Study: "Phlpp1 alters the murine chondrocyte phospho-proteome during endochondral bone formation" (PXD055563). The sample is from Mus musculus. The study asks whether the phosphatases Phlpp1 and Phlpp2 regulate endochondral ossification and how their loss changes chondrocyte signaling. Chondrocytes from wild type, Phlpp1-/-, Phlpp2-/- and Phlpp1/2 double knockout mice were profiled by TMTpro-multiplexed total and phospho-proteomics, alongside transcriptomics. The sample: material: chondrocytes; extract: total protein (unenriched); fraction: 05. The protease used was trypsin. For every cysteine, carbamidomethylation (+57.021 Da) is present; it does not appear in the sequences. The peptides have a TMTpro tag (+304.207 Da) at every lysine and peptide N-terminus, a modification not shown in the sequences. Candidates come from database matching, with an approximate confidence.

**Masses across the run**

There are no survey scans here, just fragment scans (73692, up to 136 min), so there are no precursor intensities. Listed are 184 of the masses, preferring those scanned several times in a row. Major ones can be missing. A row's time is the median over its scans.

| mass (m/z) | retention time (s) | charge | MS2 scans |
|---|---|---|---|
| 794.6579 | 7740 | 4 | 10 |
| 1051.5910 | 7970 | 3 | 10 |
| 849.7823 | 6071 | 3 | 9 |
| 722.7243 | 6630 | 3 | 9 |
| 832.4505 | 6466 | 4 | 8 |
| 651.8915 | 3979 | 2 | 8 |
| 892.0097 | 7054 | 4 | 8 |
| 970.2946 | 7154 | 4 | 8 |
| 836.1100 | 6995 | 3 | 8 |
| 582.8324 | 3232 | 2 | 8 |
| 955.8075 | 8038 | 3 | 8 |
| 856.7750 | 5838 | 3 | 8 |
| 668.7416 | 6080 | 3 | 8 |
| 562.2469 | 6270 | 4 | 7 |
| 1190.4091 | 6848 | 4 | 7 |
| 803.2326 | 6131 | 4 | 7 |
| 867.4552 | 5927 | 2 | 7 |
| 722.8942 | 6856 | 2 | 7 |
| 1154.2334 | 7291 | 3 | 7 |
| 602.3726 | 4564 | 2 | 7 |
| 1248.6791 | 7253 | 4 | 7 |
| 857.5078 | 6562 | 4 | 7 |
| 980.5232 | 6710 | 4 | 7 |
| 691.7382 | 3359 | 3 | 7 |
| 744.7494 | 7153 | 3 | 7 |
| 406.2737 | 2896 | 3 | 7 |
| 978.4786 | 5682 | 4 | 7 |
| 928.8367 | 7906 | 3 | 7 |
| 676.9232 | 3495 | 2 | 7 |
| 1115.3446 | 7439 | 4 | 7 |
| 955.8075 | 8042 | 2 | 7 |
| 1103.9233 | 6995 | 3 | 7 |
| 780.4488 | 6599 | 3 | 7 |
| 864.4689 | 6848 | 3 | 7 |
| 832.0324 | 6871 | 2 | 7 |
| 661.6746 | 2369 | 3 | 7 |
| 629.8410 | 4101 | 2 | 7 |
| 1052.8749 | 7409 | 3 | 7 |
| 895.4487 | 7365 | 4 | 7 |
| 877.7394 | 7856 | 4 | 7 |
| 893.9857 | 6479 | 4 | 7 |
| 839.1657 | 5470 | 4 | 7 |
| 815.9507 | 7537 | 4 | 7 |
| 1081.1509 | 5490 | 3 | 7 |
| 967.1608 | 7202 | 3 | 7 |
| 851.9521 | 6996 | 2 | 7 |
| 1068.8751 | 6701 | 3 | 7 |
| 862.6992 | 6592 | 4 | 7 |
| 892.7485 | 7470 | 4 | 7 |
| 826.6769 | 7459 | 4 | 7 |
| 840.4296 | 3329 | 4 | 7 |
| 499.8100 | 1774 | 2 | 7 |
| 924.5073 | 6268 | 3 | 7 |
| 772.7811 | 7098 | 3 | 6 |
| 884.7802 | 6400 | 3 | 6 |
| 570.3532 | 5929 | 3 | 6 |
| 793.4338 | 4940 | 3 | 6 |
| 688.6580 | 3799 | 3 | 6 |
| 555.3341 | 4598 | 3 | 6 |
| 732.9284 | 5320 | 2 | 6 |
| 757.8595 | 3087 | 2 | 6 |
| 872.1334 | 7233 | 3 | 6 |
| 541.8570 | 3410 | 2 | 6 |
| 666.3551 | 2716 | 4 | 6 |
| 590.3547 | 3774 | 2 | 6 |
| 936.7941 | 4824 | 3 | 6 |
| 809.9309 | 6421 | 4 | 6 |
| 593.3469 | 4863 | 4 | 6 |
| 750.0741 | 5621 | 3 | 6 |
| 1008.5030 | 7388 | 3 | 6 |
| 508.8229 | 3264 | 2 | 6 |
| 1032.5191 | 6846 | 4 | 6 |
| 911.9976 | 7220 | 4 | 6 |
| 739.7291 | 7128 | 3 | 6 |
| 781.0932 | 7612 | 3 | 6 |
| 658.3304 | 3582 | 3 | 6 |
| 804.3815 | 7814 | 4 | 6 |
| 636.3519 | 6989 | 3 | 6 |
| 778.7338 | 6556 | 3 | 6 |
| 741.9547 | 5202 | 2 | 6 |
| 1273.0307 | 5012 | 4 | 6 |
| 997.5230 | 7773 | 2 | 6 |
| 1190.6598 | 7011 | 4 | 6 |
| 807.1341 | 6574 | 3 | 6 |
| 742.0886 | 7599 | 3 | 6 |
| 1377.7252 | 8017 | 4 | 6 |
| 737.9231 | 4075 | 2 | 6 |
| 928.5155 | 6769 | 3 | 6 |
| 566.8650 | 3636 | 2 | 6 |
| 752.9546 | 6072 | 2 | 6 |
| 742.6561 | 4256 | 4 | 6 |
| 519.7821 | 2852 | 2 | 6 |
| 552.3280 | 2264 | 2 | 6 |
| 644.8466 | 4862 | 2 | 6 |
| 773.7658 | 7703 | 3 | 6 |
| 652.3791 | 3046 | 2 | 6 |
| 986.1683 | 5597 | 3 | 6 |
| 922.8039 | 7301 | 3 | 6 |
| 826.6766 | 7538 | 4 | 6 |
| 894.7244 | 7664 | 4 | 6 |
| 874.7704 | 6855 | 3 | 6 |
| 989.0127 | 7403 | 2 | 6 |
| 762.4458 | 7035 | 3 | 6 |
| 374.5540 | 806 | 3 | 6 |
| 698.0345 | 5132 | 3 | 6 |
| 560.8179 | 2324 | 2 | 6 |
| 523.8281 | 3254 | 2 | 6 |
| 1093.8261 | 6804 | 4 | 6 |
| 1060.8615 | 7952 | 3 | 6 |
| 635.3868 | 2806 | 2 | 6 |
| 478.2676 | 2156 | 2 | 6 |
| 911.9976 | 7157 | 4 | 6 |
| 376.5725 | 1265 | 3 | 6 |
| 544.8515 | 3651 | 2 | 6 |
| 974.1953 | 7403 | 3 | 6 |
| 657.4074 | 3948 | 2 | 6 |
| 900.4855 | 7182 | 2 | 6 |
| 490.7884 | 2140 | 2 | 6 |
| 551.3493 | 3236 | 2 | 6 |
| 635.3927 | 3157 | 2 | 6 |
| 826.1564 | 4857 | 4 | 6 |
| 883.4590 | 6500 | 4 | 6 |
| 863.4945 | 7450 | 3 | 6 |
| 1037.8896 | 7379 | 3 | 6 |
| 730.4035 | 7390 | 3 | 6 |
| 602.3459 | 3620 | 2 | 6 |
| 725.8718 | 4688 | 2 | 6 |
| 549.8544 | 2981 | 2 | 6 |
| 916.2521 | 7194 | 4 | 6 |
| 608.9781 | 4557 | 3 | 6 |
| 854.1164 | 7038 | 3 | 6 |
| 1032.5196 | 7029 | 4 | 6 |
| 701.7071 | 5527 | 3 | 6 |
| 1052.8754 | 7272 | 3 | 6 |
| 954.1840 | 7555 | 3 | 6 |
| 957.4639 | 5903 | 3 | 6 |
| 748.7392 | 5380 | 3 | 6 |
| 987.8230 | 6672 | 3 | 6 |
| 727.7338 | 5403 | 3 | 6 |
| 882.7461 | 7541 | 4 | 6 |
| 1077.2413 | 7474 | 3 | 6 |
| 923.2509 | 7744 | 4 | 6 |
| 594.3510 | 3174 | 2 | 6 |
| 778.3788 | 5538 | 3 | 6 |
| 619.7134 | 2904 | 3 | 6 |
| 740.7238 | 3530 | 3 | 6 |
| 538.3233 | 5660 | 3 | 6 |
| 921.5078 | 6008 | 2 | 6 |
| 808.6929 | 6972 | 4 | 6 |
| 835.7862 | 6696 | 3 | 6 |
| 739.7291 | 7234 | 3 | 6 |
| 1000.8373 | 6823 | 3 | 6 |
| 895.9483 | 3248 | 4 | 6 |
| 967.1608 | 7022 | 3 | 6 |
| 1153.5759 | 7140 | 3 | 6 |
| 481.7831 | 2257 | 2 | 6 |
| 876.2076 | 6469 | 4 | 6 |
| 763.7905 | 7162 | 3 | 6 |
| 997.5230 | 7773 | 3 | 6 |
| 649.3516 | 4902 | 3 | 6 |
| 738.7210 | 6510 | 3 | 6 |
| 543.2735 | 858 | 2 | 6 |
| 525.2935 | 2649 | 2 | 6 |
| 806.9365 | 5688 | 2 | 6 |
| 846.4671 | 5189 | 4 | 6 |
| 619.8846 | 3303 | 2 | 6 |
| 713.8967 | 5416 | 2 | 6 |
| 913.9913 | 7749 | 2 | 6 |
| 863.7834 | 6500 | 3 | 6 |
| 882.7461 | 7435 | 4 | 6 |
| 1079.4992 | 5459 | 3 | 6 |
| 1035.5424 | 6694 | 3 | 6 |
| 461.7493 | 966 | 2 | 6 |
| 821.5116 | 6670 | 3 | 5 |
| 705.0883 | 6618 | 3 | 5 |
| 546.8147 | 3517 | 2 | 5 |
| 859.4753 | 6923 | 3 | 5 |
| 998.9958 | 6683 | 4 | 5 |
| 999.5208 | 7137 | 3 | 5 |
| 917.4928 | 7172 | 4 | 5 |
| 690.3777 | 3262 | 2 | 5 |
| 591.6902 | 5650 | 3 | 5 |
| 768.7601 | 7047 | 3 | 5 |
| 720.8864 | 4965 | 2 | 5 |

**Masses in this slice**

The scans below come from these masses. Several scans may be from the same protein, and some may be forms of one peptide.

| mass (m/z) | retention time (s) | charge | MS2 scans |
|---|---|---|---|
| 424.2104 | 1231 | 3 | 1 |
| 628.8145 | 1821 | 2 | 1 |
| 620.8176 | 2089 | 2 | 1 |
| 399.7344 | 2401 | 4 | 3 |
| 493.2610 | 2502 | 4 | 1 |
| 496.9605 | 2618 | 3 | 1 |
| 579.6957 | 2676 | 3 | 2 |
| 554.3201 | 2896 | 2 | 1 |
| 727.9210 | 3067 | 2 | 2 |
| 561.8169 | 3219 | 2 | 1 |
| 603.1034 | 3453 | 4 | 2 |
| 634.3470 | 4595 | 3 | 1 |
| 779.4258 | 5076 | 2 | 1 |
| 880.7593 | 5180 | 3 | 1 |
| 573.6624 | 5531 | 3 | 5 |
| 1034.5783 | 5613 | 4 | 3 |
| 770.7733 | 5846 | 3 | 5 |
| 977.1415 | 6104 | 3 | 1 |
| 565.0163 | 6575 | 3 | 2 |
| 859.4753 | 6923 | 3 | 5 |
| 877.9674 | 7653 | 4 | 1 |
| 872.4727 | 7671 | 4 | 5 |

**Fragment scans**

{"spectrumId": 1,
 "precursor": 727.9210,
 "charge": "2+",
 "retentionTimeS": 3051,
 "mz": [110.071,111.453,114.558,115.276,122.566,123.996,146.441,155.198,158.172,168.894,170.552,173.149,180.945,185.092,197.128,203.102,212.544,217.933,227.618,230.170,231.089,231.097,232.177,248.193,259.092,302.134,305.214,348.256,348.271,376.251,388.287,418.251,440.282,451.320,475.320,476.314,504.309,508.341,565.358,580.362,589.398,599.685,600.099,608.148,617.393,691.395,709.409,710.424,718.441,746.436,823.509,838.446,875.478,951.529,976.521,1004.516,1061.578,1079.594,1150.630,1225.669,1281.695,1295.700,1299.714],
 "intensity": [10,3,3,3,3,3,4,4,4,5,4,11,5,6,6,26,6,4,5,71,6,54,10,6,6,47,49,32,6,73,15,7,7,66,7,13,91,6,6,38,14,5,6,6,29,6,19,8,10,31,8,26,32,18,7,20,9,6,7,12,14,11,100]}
Candidate: AQIEEEK
Est. probability: 60%
Not ruled out: AQLEEEK (confidence 40%)
Leucine and isoleucine cannot be told apart here.
Identified fragments for the first candidate:
  451.32 y1
  580.36 y2
  709.41 y3
  838.45 y4
  951.53 y5
  1079.59 y6
  376.25 b1
  504.31 b2
  617.39 b3
  746.44 b4
  875.48 b5
  1004.52 b6
  691.40 y3-H2O
  1061.58 y6-H2O
  348.26 a1
  476.31 a2
  589.40 a3
  718.44 a4
  976.52 a6
  231.10 internal-EE-CO
  259.09 internal-EE
  305.21 cleaved tag

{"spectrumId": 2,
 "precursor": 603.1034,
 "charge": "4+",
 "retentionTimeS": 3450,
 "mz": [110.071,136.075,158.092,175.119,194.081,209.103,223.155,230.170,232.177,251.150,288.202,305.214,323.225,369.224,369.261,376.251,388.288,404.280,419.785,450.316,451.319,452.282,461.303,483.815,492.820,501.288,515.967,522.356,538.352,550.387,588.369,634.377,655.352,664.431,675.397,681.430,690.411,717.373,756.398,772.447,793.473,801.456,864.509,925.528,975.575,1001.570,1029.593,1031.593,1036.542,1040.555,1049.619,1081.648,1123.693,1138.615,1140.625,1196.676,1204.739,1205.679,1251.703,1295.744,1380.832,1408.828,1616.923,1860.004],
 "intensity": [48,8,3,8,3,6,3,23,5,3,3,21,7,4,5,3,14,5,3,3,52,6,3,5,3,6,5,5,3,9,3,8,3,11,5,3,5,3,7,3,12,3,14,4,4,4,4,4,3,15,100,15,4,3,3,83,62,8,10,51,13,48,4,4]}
Candidate: KTQN(deam)DVLHAENVK
Est. probability: 99%
Identified fragments:
  451.32 y1
  550.39 y2
  664.43 y3
  793.47 y4
  864.51 y5
  1001.57 y6
  501.29 y6++
  369.26 b1++
  419.79 b2++
  483.82 b3++
  1081.65 b4
  1196.68 b5
  1295.74 b6
  1408.83 b7
  515.97 b8+++
  1616.92 b9
  1860.00 b11
  1380.83 a7
  209.10 internal-HA
  223.16 internal-LH-CO
  251.15 internal-LH
  110.07 Imm-H
  305.21 cleaved tag

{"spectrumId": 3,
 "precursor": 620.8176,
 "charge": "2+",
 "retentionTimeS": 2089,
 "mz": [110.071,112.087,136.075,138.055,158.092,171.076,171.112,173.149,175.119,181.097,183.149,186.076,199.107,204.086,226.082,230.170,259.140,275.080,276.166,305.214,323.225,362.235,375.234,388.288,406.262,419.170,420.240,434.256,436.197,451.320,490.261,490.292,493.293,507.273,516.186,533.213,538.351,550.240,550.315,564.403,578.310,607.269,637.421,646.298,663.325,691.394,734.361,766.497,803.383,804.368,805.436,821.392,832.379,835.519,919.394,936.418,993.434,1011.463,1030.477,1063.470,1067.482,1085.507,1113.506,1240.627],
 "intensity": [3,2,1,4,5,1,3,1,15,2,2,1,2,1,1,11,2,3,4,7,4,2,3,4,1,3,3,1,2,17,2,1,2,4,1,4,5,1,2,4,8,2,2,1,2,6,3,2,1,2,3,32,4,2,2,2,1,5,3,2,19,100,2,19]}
Candidate: DSALNCTR
Est. probability: 99%
Identified fragments:
  175.12 y1
  276.17 y2
  436.20 y3
  550.24 y4
  663.33 y5
  734.36 y6
  821.39 y7
  420.24 b1
  507.27 b2
  578.31 b3
  691.39 b4
  805.44 b5
  158.09 y1-NH3
  259.14 y2-NH3
  419.17 y3-NH3
  533.21 y4-NH3
  646.30 y5-NH3
  803.38 y7-H2O
  804.37 y7-NH3
  550.32 a3
  1240.63 precursor
  112.09 Imm-R-NH3
  305.21 cleaved tag

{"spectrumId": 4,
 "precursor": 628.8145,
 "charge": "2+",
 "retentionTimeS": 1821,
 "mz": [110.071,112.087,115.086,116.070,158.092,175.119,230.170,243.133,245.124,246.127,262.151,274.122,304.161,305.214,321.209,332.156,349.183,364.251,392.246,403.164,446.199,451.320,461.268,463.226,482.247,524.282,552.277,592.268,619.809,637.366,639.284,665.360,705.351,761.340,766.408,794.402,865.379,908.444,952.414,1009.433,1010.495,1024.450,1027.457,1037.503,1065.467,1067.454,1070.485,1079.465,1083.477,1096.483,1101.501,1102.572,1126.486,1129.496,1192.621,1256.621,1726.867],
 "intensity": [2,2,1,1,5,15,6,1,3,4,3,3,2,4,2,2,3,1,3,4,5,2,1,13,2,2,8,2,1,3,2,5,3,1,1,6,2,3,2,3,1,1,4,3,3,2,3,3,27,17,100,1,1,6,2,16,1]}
Candidate: SCLENSSR
Est. probability: 99%
Identified fragments:
  175.12 y1
  262.15 y2
  349.18 y3
  463.23 y4
  592.27 y5
  705.35 y6
  865.38 y7
  392.25 b1
  552.28 b2
  665.36 b3
  794.40 b4
  908.44 b5
  158.09 y1-NH3
  245.12 y2-NH3
  332.16 y3-NH3
  446.20 y4-NH3
  364.25 a1
  524.28 a2
  637.37 a3
  766.41 a4
  619.81 precursor-H2O++
  1256.62 precursor
  403.16 internal-CLE
  112.09 Imm-R-NH3
  305.21 cleaved tag

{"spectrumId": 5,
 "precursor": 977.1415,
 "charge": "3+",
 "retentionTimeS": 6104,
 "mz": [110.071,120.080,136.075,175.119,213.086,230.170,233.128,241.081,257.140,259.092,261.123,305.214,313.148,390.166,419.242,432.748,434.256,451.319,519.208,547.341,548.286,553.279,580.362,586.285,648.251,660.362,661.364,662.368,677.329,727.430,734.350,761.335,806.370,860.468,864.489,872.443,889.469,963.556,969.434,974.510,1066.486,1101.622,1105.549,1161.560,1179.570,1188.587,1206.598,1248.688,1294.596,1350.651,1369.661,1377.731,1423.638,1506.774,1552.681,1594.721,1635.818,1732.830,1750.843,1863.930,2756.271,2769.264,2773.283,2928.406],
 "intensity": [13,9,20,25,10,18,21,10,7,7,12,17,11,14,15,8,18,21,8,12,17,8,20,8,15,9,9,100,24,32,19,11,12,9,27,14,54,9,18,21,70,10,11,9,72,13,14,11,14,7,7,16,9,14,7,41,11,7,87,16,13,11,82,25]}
Candidate: SERPDLVFEEEDLPYEEEIMR
Est. probability: 99%
Identified fragments:
  175.12 y1
  419.24 y3
  548.29 y4
  677.33 y5
  806.37 y6
  969.43 y7
  1066.49 y8
  1179.57 y9
  1294.60 y10
  1423.64 y11
  1552.68 y12
  889.47 b5
  1101.62 b7
  1248.69 b8
  1377.73 b9
  1506.77 b10
  1635.82 b11
  1750.84 b12
  1863.93 b13
  1161.56 y9-H2O
  660.36 b3-NH3
  872.44 b5-NH3
  1732.83 b12-H2O
  213.09 internal-PD
  233.13 internal-PY-CO
  241.08 internal-EE-H2O
  259.09 internal-EE
  261.12 internal-PY
  390.17 internal-PYE
  519.21 internal-PYEE
  648.25 internal-PYEEE
  761.34 internal-PYEEEI
  120.08 Imm-F
  136.08 Imm-Y
  305.21 cleaved tag
Probably co-isolated: ELDPTNMTYITNQAAVHFEK, 3+, precursor 977.51. Ions: y1 451.32, b2 547.34, y2 580.36, b3 662.37, y3 727.43, b5 860.47, y4 864.49, y5 963.56, b6 974.51, b7 1105.55, b8 1206.60, b9 1369.66

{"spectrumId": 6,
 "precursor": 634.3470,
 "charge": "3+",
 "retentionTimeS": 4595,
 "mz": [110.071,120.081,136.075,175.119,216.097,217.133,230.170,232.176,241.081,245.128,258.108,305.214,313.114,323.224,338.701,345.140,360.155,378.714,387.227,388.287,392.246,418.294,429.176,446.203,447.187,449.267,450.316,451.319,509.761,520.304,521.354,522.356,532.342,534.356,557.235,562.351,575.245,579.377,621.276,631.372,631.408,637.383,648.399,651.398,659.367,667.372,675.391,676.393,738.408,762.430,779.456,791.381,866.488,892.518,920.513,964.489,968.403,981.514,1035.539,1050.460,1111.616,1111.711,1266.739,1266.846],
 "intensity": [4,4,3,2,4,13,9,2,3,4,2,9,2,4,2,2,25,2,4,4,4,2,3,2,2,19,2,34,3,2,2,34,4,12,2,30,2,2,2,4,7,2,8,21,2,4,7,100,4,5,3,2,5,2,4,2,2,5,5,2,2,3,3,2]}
Candidate: SGINPFDSQEAK
Est. probability: 99%
Identified fragments:
  451.32 y1
  522.36 y2
  651.40 y3
  779.46 y4
  866.49 y5
  981.51 y6
  392.25 b1
  449.27 b2
  562.35 b3
  676.39 b4
  920.51 b6
  1035.54 b7
  762.43 y4-NH3
  964.49 y6-NH3
  659.37 b4-NH3
  534.36 a3
  648.40 a4
  892.52 a6
  216.10 internal-SQ
  217.13 internal-PF-CO
  245.13 internal-PF
  258.11 internal-QE
  345.14 internal-SQE
  360.16 internal-PFD
  447.19 internal-PFDS
  575.25 internal-PFDSQ
  120.08 Imm-F
  305.21 cleaved tag

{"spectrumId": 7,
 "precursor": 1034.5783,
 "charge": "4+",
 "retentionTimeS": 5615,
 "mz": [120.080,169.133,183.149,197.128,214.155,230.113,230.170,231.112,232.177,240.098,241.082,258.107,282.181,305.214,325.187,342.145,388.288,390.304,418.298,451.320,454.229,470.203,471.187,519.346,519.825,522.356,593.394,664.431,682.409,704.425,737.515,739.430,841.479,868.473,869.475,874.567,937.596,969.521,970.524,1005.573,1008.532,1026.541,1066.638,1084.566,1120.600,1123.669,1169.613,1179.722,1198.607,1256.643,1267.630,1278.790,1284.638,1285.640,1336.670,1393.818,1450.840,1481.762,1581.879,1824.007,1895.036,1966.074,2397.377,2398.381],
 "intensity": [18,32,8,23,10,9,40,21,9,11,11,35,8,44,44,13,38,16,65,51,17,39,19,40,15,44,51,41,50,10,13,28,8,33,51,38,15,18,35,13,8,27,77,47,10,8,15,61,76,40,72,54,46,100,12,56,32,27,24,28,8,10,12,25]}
Candidate: no confident match

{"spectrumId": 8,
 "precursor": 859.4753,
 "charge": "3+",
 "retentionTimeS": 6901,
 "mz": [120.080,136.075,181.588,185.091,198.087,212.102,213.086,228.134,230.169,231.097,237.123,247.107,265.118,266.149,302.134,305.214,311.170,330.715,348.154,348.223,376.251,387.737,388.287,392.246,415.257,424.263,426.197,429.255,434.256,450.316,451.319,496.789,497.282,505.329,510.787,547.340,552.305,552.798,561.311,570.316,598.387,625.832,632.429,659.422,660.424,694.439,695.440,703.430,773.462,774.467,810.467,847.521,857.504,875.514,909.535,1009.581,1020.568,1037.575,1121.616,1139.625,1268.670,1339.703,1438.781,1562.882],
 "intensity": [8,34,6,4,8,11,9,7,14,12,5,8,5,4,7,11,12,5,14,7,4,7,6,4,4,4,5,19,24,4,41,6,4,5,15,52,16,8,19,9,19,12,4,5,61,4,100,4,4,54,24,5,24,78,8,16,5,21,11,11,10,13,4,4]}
Candidate: EIINTYTEAVQTVDPFK
Est. probability: 99%
Identified fragments:
  451.32 y1
  598.39 y2
  695.44 y3
  348.22 y3++
  810.47 y4
  909.54 y5
  434.26 b1
  547.34 b2
  660.42 b3
  774.47 b4
  875.51 b5
  1139.63 b7
  1268.67 b8
  1339.70 b9
  1438.78 b10
  496.79 y6-H2O++
  497.28 y6-NH3++
  561.31 y7-NH3++
  857.50 b5-H2O
  1020.57 b6-H2O
  1121.62 b7-H2O
  632.43 a3
  847.52 a5
  185.09 internal-DP-CO
  213.09 internal-DP
  228.13 internal-IN
  231.10 internal-TE
  237.12 internal-TY-CO
  247.11 internal-TY-H2O
  265.12 internal-TY
  302.13 internal-TEA
  120.08 Imm-F
  136.08 Imm-Y
  305.21 cleaved tag

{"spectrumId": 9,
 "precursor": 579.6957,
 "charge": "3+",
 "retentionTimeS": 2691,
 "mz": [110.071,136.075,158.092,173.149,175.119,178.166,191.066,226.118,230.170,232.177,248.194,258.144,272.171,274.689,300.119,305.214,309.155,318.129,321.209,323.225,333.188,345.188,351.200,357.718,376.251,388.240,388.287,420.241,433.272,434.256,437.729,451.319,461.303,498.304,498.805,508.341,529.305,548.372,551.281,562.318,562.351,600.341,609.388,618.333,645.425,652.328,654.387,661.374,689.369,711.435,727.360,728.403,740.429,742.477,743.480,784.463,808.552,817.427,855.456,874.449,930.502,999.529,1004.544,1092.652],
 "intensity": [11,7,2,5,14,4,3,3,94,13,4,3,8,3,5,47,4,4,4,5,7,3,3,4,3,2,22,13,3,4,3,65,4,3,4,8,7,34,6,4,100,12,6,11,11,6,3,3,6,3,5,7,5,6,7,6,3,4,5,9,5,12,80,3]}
Candidate: EKEPPPK
Est. probability: 95%
Identified fragments:
  451.32 y1
  548.37 y2
  274.69 y2++
  645.43 y3
  742.48 y4
  434.26 b1
  498.30 b3++
  1092.65 b4
  305.21 cleaved tag
  498.81 b3++ iso1

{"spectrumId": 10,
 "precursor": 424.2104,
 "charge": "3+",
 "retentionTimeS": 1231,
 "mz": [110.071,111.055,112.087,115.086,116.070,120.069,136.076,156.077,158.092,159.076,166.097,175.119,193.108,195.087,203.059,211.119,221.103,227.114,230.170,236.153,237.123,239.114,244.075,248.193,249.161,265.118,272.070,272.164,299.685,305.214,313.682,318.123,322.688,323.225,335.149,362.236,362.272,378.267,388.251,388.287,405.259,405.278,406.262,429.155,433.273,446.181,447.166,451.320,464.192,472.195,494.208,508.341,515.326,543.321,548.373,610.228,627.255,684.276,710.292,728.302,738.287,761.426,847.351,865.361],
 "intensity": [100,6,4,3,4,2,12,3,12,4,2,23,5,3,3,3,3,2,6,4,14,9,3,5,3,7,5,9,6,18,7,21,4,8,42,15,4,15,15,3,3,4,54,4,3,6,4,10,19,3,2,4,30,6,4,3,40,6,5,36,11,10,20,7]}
Candidate: THTYECR
Est. probability: 99%
Identified fragments:
  175.12 y1
  335.15 y2
  464.19 y3
  627.26 y4
  728.30 y5
  865.36 y6
  406.26 b1
  543.32 b2
  272.16 b2++
  322.69 b3++
  158.09 y1-NH3
  318.12 y2-NH3
  446.18 y3-H2O
  447.17 y3-NH3
  610.23 y4-NH3
  710.29 y5-H2O
  847.35 y6-H2O
  313.68 b3-H2O++
  378.27 a1
  515.33 a2
  211.12 internal-HT-CO
  221.10 internal-HT-H2O
  237.12 internal-TY-CO
  239.11 internal-HT
  265.12 internal-TY
  110.07 Imm-H
  112.09 Imm-R-NH3
  136.08 Imm-Y
  305.21 cleaved tag

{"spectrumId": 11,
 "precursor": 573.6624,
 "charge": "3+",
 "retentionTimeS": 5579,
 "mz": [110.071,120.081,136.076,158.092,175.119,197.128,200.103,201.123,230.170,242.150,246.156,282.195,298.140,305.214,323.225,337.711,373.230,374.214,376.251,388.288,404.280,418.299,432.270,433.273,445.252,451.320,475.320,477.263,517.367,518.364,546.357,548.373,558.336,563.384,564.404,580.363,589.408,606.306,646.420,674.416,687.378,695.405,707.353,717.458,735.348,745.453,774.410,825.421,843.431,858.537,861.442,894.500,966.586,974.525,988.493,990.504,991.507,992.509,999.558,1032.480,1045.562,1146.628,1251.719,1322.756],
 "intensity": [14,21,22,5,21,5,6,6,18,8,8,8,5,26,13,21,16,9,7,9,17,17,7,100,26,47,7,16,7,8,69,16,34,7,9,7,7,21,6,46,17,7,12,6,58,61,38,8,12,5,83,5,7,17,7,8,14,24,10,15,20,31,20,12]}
Candidate: QLQALSSELAQAR
Est. probability: 99%
Identified fragments:
  175.12 y1
  246.16 y2
  374.21 y3
  445.25 y4
  558.34 y5
  687.38 y6
  774.41 y7
  861.44 y8
  974.53 y9
  1045.56 y10
  433.27 b1
  546.36 b2
  674.42 b3
  745.45 b4
  858.54 b5
  158.09 y1-NH3
  843.43 y8-H2O
  518.36 a2
  646.42 a3
  717.46 a4
  200.10 internal-QA
  201.12 internal-LS
  242.15 internal-LQ
  305.21 cleaved tag

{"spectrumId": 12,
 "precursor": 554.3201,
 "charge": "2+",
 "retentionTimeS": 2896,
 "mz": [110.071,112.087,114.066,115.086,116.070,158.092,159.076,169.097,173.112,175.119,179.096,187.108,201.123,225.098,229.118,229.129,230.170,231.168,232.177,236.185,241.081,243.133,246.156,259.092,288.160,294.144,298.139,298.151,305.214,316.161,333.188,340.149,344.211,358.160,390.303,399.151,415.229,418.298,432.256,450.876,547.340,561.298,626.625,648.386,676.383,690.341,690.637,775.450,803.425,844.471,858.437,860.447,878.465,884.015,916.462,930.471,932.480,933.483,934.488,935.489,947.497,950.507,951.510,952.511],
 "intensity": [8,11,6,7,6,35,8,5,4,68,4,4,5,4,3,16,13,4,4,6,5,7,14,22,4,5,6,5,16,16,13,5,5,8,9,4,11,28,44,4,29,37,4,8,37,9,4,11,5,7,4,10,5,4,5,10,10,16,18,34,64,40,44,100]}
Candidate: IEEVSAR
Est. probability: 99%
Identified fragments:
  175.12 y1
  246.16 y2
  333.19 y3
  432.26 y4
  561.30 y5
  690.34 y6
  418.30 b1
  547.34 b2
  676.38 b3
  775.45 b4
  158.09 y1-NH3
  229.13 y2-NH3
  316.16 y3-NH3
  415.23 y4-NH3
  844.47 b5-H2O
  390.30 a1
  648.39 a3
  159.08 internal-SA
  169.10 internal-VS-H2O
  187.11 internal-VS
  201.12 internal-EV-CO
  229.12 internal-EV
  241.08 internal-EE-H2O
  259.09 internal-EE
  340.15 internal-EEV-H2O
  358.16 internal-EEV
  112.09 Imm-R-NH3
  305.21 cleaved tag

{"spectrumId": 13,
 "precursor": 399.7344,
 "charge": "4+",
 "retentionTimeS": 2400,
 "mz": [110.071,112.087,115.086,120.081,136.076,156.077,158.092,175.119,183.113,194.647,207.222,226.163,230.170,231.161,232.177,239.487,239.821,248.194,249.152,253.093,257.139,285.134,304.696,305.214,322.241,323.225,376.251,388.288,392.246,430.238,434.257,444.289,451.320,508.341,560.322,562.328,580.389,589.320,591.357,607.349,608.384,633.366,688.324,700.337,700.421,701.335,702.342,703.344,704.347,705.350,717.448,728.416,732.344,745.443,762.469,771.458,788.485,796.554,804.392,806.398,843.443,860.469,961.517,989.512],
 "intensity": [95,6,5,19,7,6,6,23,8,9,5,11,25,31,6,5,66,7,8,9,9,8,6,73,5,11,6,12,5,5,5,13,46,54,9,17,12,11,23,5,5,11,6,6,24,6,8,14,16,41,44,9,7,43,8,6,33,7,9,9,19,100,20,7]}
Candidate: RFHDEVGK
Est. probability: 99%
Identified fragments:
  451.32 y1
  226.16 y1++
  508.34 y2
  231.16 b1++
  608.38 b2
  304.70 b2++
  745.44 b3
  249.15 b3+++
  860.47 b4
  989.51 b5
  591.36 b2-NH3
  728.42 b3-NH3
  843.44 b4-NH3
  580.39 a2
  717.45 a3
  961.52 a5
  253.09 internal-HD
  257.14 internal-FH-CO
  285.13 internal-FH
  110.07 Imm-H
  112.09 Imm-R-NH3
  120.08 Imm-F
  305.21 cleaved tag

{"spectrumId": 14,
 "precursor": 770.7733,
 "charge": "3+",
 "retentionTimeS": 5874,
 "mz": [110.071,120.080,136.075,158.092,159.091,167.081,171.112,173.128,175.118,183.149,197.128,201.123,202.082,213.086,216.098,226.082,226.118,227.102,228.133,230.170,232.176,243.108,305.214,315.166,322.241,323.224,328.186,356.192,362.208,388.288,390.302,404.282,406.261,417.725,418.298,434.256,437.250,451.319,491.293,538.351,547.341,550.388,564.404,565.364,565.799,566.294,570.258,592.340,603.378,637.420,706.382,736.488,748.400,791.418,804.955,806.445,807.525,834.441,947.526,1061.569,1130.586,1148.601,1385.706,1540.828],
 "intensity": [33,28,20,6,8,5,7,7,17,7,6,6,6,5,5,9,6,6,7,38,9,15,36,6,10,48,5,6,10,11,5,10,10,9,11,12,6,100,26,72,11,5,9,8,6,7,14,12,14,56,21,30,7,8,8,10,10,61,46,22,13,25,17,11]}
Candidate: WTNQLNSLNQAVVSK
Est. probability: 99%
Identified fragments:
  451.32 y1
  538.35 y2
  637.42 y3
  736.49 y4
  807.53 y5
  491.29 b1
  592.34 b2
  706.38 b3
  834.44 b4
  947.53 b5
  1061.57 b6
  1148.60 b7
  1130.59 b7-H2O
  806.45 a4
  171.11 internal-AV
  173.13 internal-SL-CO
  201.12 internal-SL
  202.08 internal-NS
  216.10 internal-TN
  228.13 internal-LN
  243.11 internal-NQ
  315.17 internal-LNS
  356.19 internal-NQL
  159.09 Imm-W
  305.21 cleaved tag

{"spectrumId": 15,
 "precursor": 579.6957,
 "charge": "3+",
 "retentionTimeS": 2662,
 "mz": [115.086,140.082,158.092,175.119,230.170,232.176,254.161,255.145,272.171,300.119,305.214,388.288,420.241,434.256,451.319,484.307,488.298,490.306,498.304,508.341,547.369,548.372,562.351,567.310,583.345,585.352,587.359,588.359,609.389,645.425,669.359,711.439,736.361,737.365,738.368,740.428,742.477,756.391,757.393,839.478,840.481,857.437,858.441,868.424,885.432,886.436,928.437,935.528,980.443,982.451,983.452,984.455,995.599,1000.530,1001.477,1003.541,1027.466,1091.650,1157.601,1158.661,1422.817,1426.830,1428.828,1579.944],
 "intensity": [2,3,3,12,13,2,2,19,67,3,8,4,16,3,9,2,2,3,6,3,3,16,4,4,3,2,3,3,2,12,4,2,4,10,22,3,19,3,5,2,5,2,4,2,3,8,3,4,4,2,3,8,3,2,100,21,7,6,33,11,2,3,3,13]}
The same precursor as scan 9 and at about the same time. The peaks in common include scan 9's b1, b3++, y1, y2, y3 and y4.
Candidate: EKEPPPK
Est. probability: 90%
Identified fragments:
  451.32 y1
  548.37 y2
  645.43 y3
  742.48 y4
  434.26 b1
  995.60 b3
  498.30 b3++
  305.21 cleaved tag

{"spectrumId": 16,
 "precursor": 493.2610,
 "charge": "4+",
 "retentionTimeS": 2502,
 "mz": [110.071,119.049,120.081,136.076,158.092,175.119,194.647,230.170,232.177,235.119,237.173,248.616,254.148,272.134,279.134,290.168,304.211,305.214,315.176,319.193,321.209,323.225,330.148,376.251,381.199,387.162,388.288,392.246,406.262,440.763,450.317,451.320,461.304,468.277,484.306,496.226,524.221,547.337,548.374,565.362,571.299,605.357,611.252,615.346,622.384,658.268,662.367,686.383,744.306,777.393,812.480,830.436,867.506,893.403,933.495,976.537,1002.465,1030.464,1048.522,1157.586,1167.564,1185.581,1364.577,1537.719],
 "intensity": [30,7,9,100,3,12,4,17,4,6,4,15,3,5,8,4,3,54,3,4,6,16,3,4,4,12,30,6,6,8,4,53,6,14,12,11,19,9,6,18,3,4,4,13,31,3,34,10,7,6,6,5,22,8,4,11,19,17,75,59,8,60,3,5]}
Candidate: ELDDRDHYGNK
Est. probability: 99%
Identified fragments:
  451.32 y1
  565.36 y2
  622.38 y3
  547.34 b2
  662.37 b3
  777.39 b4
  933.50 b5
  1048.52 b6
  1185.58 b7
  605.36 y3-NH3
  1167.56 b7-H2O
  406.26 a1
  1157.59 a7
  272.13 internal-DR
  387.16 internal-DDR
  524.22 internal-DRDH
  110.07 Imm-H
  136.08 Imm-Y
  305.21 cleaved tag

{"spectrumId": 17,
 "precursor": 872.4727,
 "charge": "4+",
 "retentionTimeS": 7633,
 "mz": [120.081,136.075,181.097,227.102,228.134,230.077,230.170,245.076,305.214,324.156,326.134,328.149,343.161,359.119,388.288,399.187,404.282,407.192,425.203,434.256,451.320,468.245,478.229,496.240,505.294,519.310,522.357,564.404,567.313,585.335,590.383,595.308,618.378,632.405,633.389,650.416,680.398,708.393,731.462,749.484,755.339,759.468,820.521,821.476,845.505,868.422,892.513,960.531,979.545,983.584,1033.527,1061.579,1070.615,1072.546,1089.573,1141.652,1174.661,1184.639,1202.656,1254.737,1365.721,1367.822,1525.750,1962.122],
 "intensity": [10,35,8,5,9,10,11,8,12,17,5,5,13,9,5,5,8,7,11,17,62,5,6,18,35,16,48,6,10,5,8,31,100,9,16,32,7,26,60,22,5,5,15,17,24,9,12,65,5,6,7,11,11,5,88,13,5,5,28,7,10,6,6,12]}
Candidate: EAILNDEIYCPPETAVLLASYAVQAK
Est. probability: 99%
Identified fragments:
  451.32 y1
  522.36 y2
  650.42 y3
  749.48 y4
  820.52 y5
  983.58 y6
  1070.62 y7
  1141.65 y8
  1254.74 y9
  1367.82 y10
  1962.12 y16
  1061.58 y17++
  434.26 b1
  505.29 b2
  618.38 b3
  731.46 b4
  845.51 b5
  960.53 b6
  1089.57 b7
  1202.66 b8
  1365.72 b9
  1525.75 b10
  632.41 y3-H2O
  633.39 y3-NH3
  1072.55 b7-NH3
  1184.64 b8-H2O
  590.38 a3
  1174.66 a8
  227.10 internal-PE
  228.13 internal-LN
  230.08 internal-ND
  245.08 internal-DE
  324.16 internal-PPE
  328.15 internal-PET
  343.16 internal-LND
  359.12 internal-NDE
  399.19 internal-PETA
  425.20 internal-PPET
  496.24 internal-PPETA
  595.31 internal-PPETAV
  136.08 Imm-Y
  305.21 cleaved tag

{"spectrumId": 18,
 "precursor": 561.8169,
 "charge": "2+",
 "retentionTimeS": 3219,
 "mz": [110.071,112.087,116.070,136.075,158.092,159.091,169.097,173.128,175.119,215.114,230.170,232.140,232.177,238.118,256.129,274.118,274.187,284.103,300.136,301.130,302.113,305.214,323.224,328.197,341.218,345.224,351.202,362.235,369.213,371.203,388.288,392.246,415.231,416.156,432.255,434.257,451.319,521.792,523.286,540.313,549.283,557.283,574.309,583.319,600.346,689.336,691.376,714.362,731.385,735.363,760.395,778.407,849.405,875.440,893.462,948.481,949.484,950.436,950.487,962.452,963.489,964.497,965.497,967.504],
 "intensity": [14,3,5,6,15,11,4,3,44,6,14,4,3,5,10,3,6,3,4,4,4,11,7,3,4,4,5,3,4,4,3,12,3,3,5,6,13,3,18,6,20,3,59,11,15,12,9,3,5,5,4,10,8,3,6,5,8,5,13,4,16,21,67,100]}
Candidate: SMAPSLGR
Est. probability: 45%
Not ruled out: MSAPSLGR (confidence 25%)
Two adjacent residues could be the other way round.
Identified fragments for the first candidate:
  175.12 y1
  232.14 y2
  345.22 y3
  432.26 y4
  600.35 y6
  731.39 y7
  392.25 b1
  523.29 b2
  691.38 b4
  778.41 b5
  158.09 y1-NH3
  215.11 y2-NH3
  328.20 y3-NH3
  415.23 y4-NH3
  583.32 y6-NH3
  714.36 y7-NH3
  760.40 b5-H2O
  238.12 internal-APS-H2O
  256.13 internal-APS
  300.14 internal-MAP
  369.21 internal-APSL
  112.09 Imm-R-NH3
  305.21 cleaved tag

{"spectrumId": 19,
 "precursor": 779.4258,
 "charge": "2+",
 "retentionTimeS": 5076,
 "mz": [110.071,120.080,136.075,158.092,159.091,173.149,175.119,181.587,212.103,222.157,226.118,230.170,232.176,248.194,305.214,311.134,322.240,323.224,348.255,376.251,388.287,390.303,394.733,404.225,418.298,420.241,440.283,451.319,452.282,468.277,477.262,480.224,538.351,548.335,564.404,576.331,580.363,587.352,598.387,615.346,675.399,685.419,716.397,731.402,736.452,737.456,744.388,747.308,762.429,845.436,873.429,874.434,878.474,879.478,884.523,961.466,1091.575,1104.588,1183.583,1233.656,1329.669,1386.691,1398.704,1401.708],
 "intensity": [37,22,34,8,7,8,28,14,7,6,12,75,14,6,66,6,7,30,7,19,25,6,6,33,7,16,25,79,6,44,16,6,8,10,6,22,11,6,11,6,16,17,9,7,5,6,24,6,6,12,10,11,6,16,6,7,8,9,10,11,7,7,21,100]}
Candidate: YFEESFK
Est. probability: 99%
Identified fragments:
  451.32 y1
  598.39 y2
  685.42 y3
  468.28 b1
  615.35 b2
  744.39 b3
  873.43 b4
  440.28 a1
  587.35 a2
  716.40 a3
  845.44 a4
  120.08 Imm-F
  136.08 Imm-Y
  305.21 cleaved tag

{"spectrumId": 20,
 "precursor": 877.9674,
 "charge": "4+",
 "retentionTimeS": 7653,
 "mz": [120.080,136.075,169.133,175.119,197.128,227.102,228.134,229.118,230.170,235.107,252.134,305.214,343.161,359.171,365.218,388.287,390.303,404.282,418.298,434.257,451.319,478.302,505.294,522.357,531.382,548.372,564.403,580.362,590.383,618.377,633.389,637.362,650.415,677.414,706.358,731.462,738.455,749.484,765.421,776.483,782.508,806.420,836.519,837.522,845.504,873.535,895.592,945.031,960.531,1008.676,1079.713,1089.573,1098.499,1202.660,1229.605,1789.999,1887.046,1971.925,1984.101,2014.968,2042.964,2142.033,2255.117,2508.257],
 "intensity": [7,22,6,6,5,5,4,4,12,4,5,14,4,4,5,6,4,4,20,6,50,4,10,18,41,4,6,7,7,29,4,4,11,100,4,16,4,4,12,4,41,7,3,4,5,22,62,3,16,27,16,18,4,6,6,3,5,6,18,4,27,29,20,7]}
Compared with scan 17, this peptide measures about 21.98 Da heavier. Shared peaks include scan 17's b5, b6, b7, b8, y1, y2, y3 and y4. Shifted by that mass: scan 17's y16 to 1984.10.
Candidate: EAILNDEIYCPPETAVLLASYAVQAK plus a sodium ion in place of a proton (+21.982 Da), site not determined
Est. probability: 90%
Identified fragments:
  451.32 y1
  522.36 y2
  650.42 y3
  749.48 y4
  1790.00 y14
  1887.05 y15
  1984.10 y16
  434.26 b1
  505.29 b2
  618.38 b3
  731.46 b4
  845.50 b5
  960.53 b6
  1089.57 b7
  1202.66 b8
  1971.93 b14
  2042.96 b15
  2142.03 b16
  2255.12 b17
  633.39 y3-NH3
  2508.26 b20-H2O
  590.38 a3
  2014.97 a15
  228.13 internal-LN
  235.11 internal-YA
  343.16 internal-LND
  136.08 Imm-Y
  305.21 cleaved tag

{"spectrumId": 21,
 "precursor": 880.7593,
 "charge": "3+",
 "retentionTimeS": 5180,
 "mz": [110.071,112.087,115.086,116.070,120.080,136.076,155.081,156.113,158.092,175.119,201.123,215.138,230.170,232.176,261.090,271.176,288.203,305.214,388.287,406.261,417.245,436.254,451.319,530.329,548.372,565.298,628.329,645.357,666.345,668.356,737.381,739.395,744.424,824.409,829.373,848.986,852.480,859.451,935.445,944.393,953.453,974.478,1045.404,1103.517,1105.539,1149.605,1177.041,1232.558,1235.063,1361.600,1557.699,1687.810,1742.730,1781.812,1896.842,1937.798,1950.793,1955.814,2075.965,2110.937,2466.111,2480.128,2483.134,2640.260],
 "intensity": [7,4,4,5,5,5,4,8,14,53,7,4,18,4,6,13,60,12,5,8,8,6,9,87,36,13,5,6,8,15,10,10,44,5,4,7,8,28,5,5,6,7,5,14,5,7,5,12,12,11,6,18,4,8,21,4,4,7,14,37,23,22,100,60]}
Candidate: METASELGREEEDDVDLELR
Est. probability: 99%
Identified fragments:
  175.12 y1
  288.20 y2
  417.25 y3
  530.33 y4
  645.36 y5
  744.42 y6
  859.45 y7
  974.48 y8
  1103.52 y9
  1232.56 y10
  1361.60 y11
  1687.81 y14
  2075.97 y18
  436.25 b1
  565.30 b2
  666.35 b3
  737.38 b4
  824.41 b5
  953.45 b6
  1781.81 b13
  1896.84 b14
  2110.94 b16
  1177.04 b18++
  158.09 y1-NH3
  271.18 y2-NH3
  628.33 y5-NH3
  1557.70 y13-NH3
  935.45 b6-H2O
  2640.26 precursor
  112.09 Imm-R-NH3
  305.21 cleaved tag

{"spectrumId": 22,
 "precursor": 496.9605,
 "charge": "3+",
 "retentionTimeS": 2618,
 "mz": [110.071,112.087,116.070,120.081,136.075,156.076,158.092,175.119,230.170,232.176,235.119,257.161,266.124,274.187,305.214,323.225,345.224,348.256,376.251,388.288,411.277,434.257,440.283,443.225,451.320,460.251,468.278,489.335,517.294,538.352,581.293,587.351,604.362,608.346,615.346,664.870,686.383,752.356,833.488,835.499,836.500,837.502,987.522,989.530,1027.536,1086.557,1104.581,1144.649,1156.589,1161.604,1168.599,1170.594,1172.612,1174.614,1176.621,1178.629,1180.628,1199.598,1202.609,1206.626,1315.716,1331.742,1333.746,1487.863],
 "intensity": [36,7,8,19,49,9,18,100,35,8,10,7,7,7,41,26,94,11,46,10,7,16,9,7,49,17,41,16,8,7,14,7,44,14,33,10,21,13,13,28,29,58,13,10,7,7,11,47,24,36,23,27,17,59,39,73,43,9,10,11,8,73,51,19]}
Candidate: KYEDAVR
Est. probability: 99%
Identified fragments:
  175.12 y1
  274.19 y2
  345.22 y3
  460.25 y4
  752.36 y6
  1144.65 b4
  608.35 b5++
  158.09 y1-NH3
  257.16 y2-NH3
  443.23 y4-NH3
  112.09 Imm-R-NH3
  136.08 Imm-Y
  305.21 cleaved tag

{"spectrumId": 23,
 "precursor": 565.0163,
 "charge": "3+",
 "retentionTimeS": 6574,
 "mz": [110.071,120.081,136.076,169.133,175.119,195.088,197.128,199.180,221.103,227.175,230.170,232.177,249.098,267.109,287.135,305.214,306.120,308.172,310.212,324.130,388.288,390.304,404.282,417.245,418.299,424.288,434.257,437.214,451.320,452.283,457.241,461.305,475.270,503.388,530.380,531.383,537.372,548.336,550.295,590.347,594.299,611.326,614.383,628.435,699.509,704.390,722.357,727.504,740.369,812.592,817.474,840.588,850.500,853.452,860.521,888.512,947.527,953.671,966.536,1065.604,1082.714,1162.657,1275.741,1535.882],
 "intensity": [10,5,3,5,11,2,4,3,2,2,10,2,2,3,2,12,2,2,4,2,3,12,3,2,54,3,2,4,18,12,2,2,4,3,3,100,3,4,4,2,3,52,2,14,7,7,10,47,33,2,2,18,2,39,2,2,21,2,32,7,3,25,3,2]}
Candidate: IIPVLLEHGLER
Est. probability: 99%
Identified fragments:
  175.12 y1
  417.25 y3
  611.33 y5
  740.37 y6
  853.45 y7
  966.54 y8
  1065.60 y9
  1162.66 y10
  1275.74 y11
  418.30 b1
  531.38 b2
  628.44 b3
  727.50 b4
  840.59 b5
  953.67 b6
  1082.71 b7
  287.14 y2-NH3
  457.24 y4-NH3
  594.30 y5-NH3
  722.36 y6-H2O
  390.30 a1
  503.39 a2
  699.51 a4
  812.59 a5
  169.13 internal-PV-CO
  195.09 internal-HG
  197.13 internal-PV
  199.18 internal-LL-CO
  227.18 internal-LL
  249.10 internal-EH-H2O
  267.11 internal-EH
  306.12 internal-EHG-H2O
  308.17 internal-HGL
  310.21 internal-IPV
  324.13 internal-EHG
  437.21 internal-LEHG
  110.07 Imm-H
  305.21 cleaved tag

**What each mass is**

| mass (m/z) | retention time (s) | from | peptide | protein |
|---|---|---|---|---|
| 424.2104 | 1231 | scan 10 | THTYECR | Polr2b |
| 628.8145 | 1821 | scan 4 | SCLENSSR | Polr2b |
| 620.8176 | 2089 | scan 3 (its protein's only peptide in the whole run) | DSALNCTR | Zcrb1 (rests on one peptide) |
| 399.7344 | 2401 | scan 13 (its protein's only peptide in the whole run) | RFHDEVGK | Gga1 (rests on one peptide) |
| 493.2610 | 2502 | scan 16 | ELDDRDHYGNK | Polr2b |
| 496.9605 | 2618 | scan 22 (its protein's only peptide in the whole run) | KYEDAVR | Skic3 (rests on one peptide) |
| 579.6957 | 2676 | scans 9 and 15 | EKEPPPK | Lig1 |
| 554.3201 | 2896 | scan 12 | IEEVSAR | Lig1 |
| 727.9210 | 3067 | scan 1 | AQIEEEK (I or L uncertain) | Naa15 (or a close relative) |
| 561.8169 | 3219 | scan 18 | SMAPSLGR (only a guess) | - |
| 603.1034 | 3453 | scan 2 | KTQN(deam)DVLHAENVK | Rdx |
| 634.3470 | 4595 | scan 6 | SGINPFDSQEAK | Cops2 |
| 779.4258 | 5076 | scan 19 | YFEESFK | Xab2 |
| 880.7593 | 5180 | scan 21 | METASELGREEEDDVDLELR | Xab2 |
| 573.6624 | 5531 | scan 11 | QLQALSSELAQAR | Rdx |
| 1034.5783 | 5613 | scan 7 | unassigned | - |
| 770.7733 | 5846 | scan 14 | WTNQLNSLNQAVVSK | Cops2 |
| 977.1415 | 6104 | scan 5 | SERPDLVFEEEDLPYEEEIMR | Xab2 |
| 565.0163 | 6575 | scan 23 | IIPVLLEHGLER | Lig1 |
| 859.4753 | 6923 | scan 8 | EIINTYTEAVQTVDPFK | Xab2 |
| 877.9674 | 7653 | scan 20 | EAILNDEIYCPPETAVLLASYAVQAK, carrying a sodium ion in place of a proton (+21.982 Da) at an undetermined site | Rdx |
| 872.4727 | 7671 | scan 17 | EAILNDEIYCPPETAVLLASYAVQAK | Rdx |

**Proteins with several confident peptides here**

- Scans 2, 11, 17 and 20: 3 peptides of Radixin (Rdx, P26043). These scans cover residues 108-133, 527-539 and 544-556 of its 583 residues.
- Scans 4, 10 and 16: 3 peptides of DNA-directed RNA polymerase II subunit RPB2 (Polr2b, Q8CFI7). These scans cover residues 223-230, 381-391 and 1132-1138 of its 1174 residues.
- Scans 5, 8, 19 and 21: 4 peptides of Pre-mRNA-splicing factor SYF1 (Xab2, Q9DCD2). These scans cover residues 10-30, 311-330, 373-389 and 533-539 of its 855 residues.
- Scans 6 and 14: 2 peptides of COP9 signalosome complex subunit 2 (Cops2, P61202). These scans cover residues 289-300 and 427-441 of its 443 residues.
- Scans 9, 12, 15 and 23: 3 peptides of DNA ligase 1 (Lig1, P37913). These scans cover residues 30-36, 297-303 and 514-525 of its 916 residues.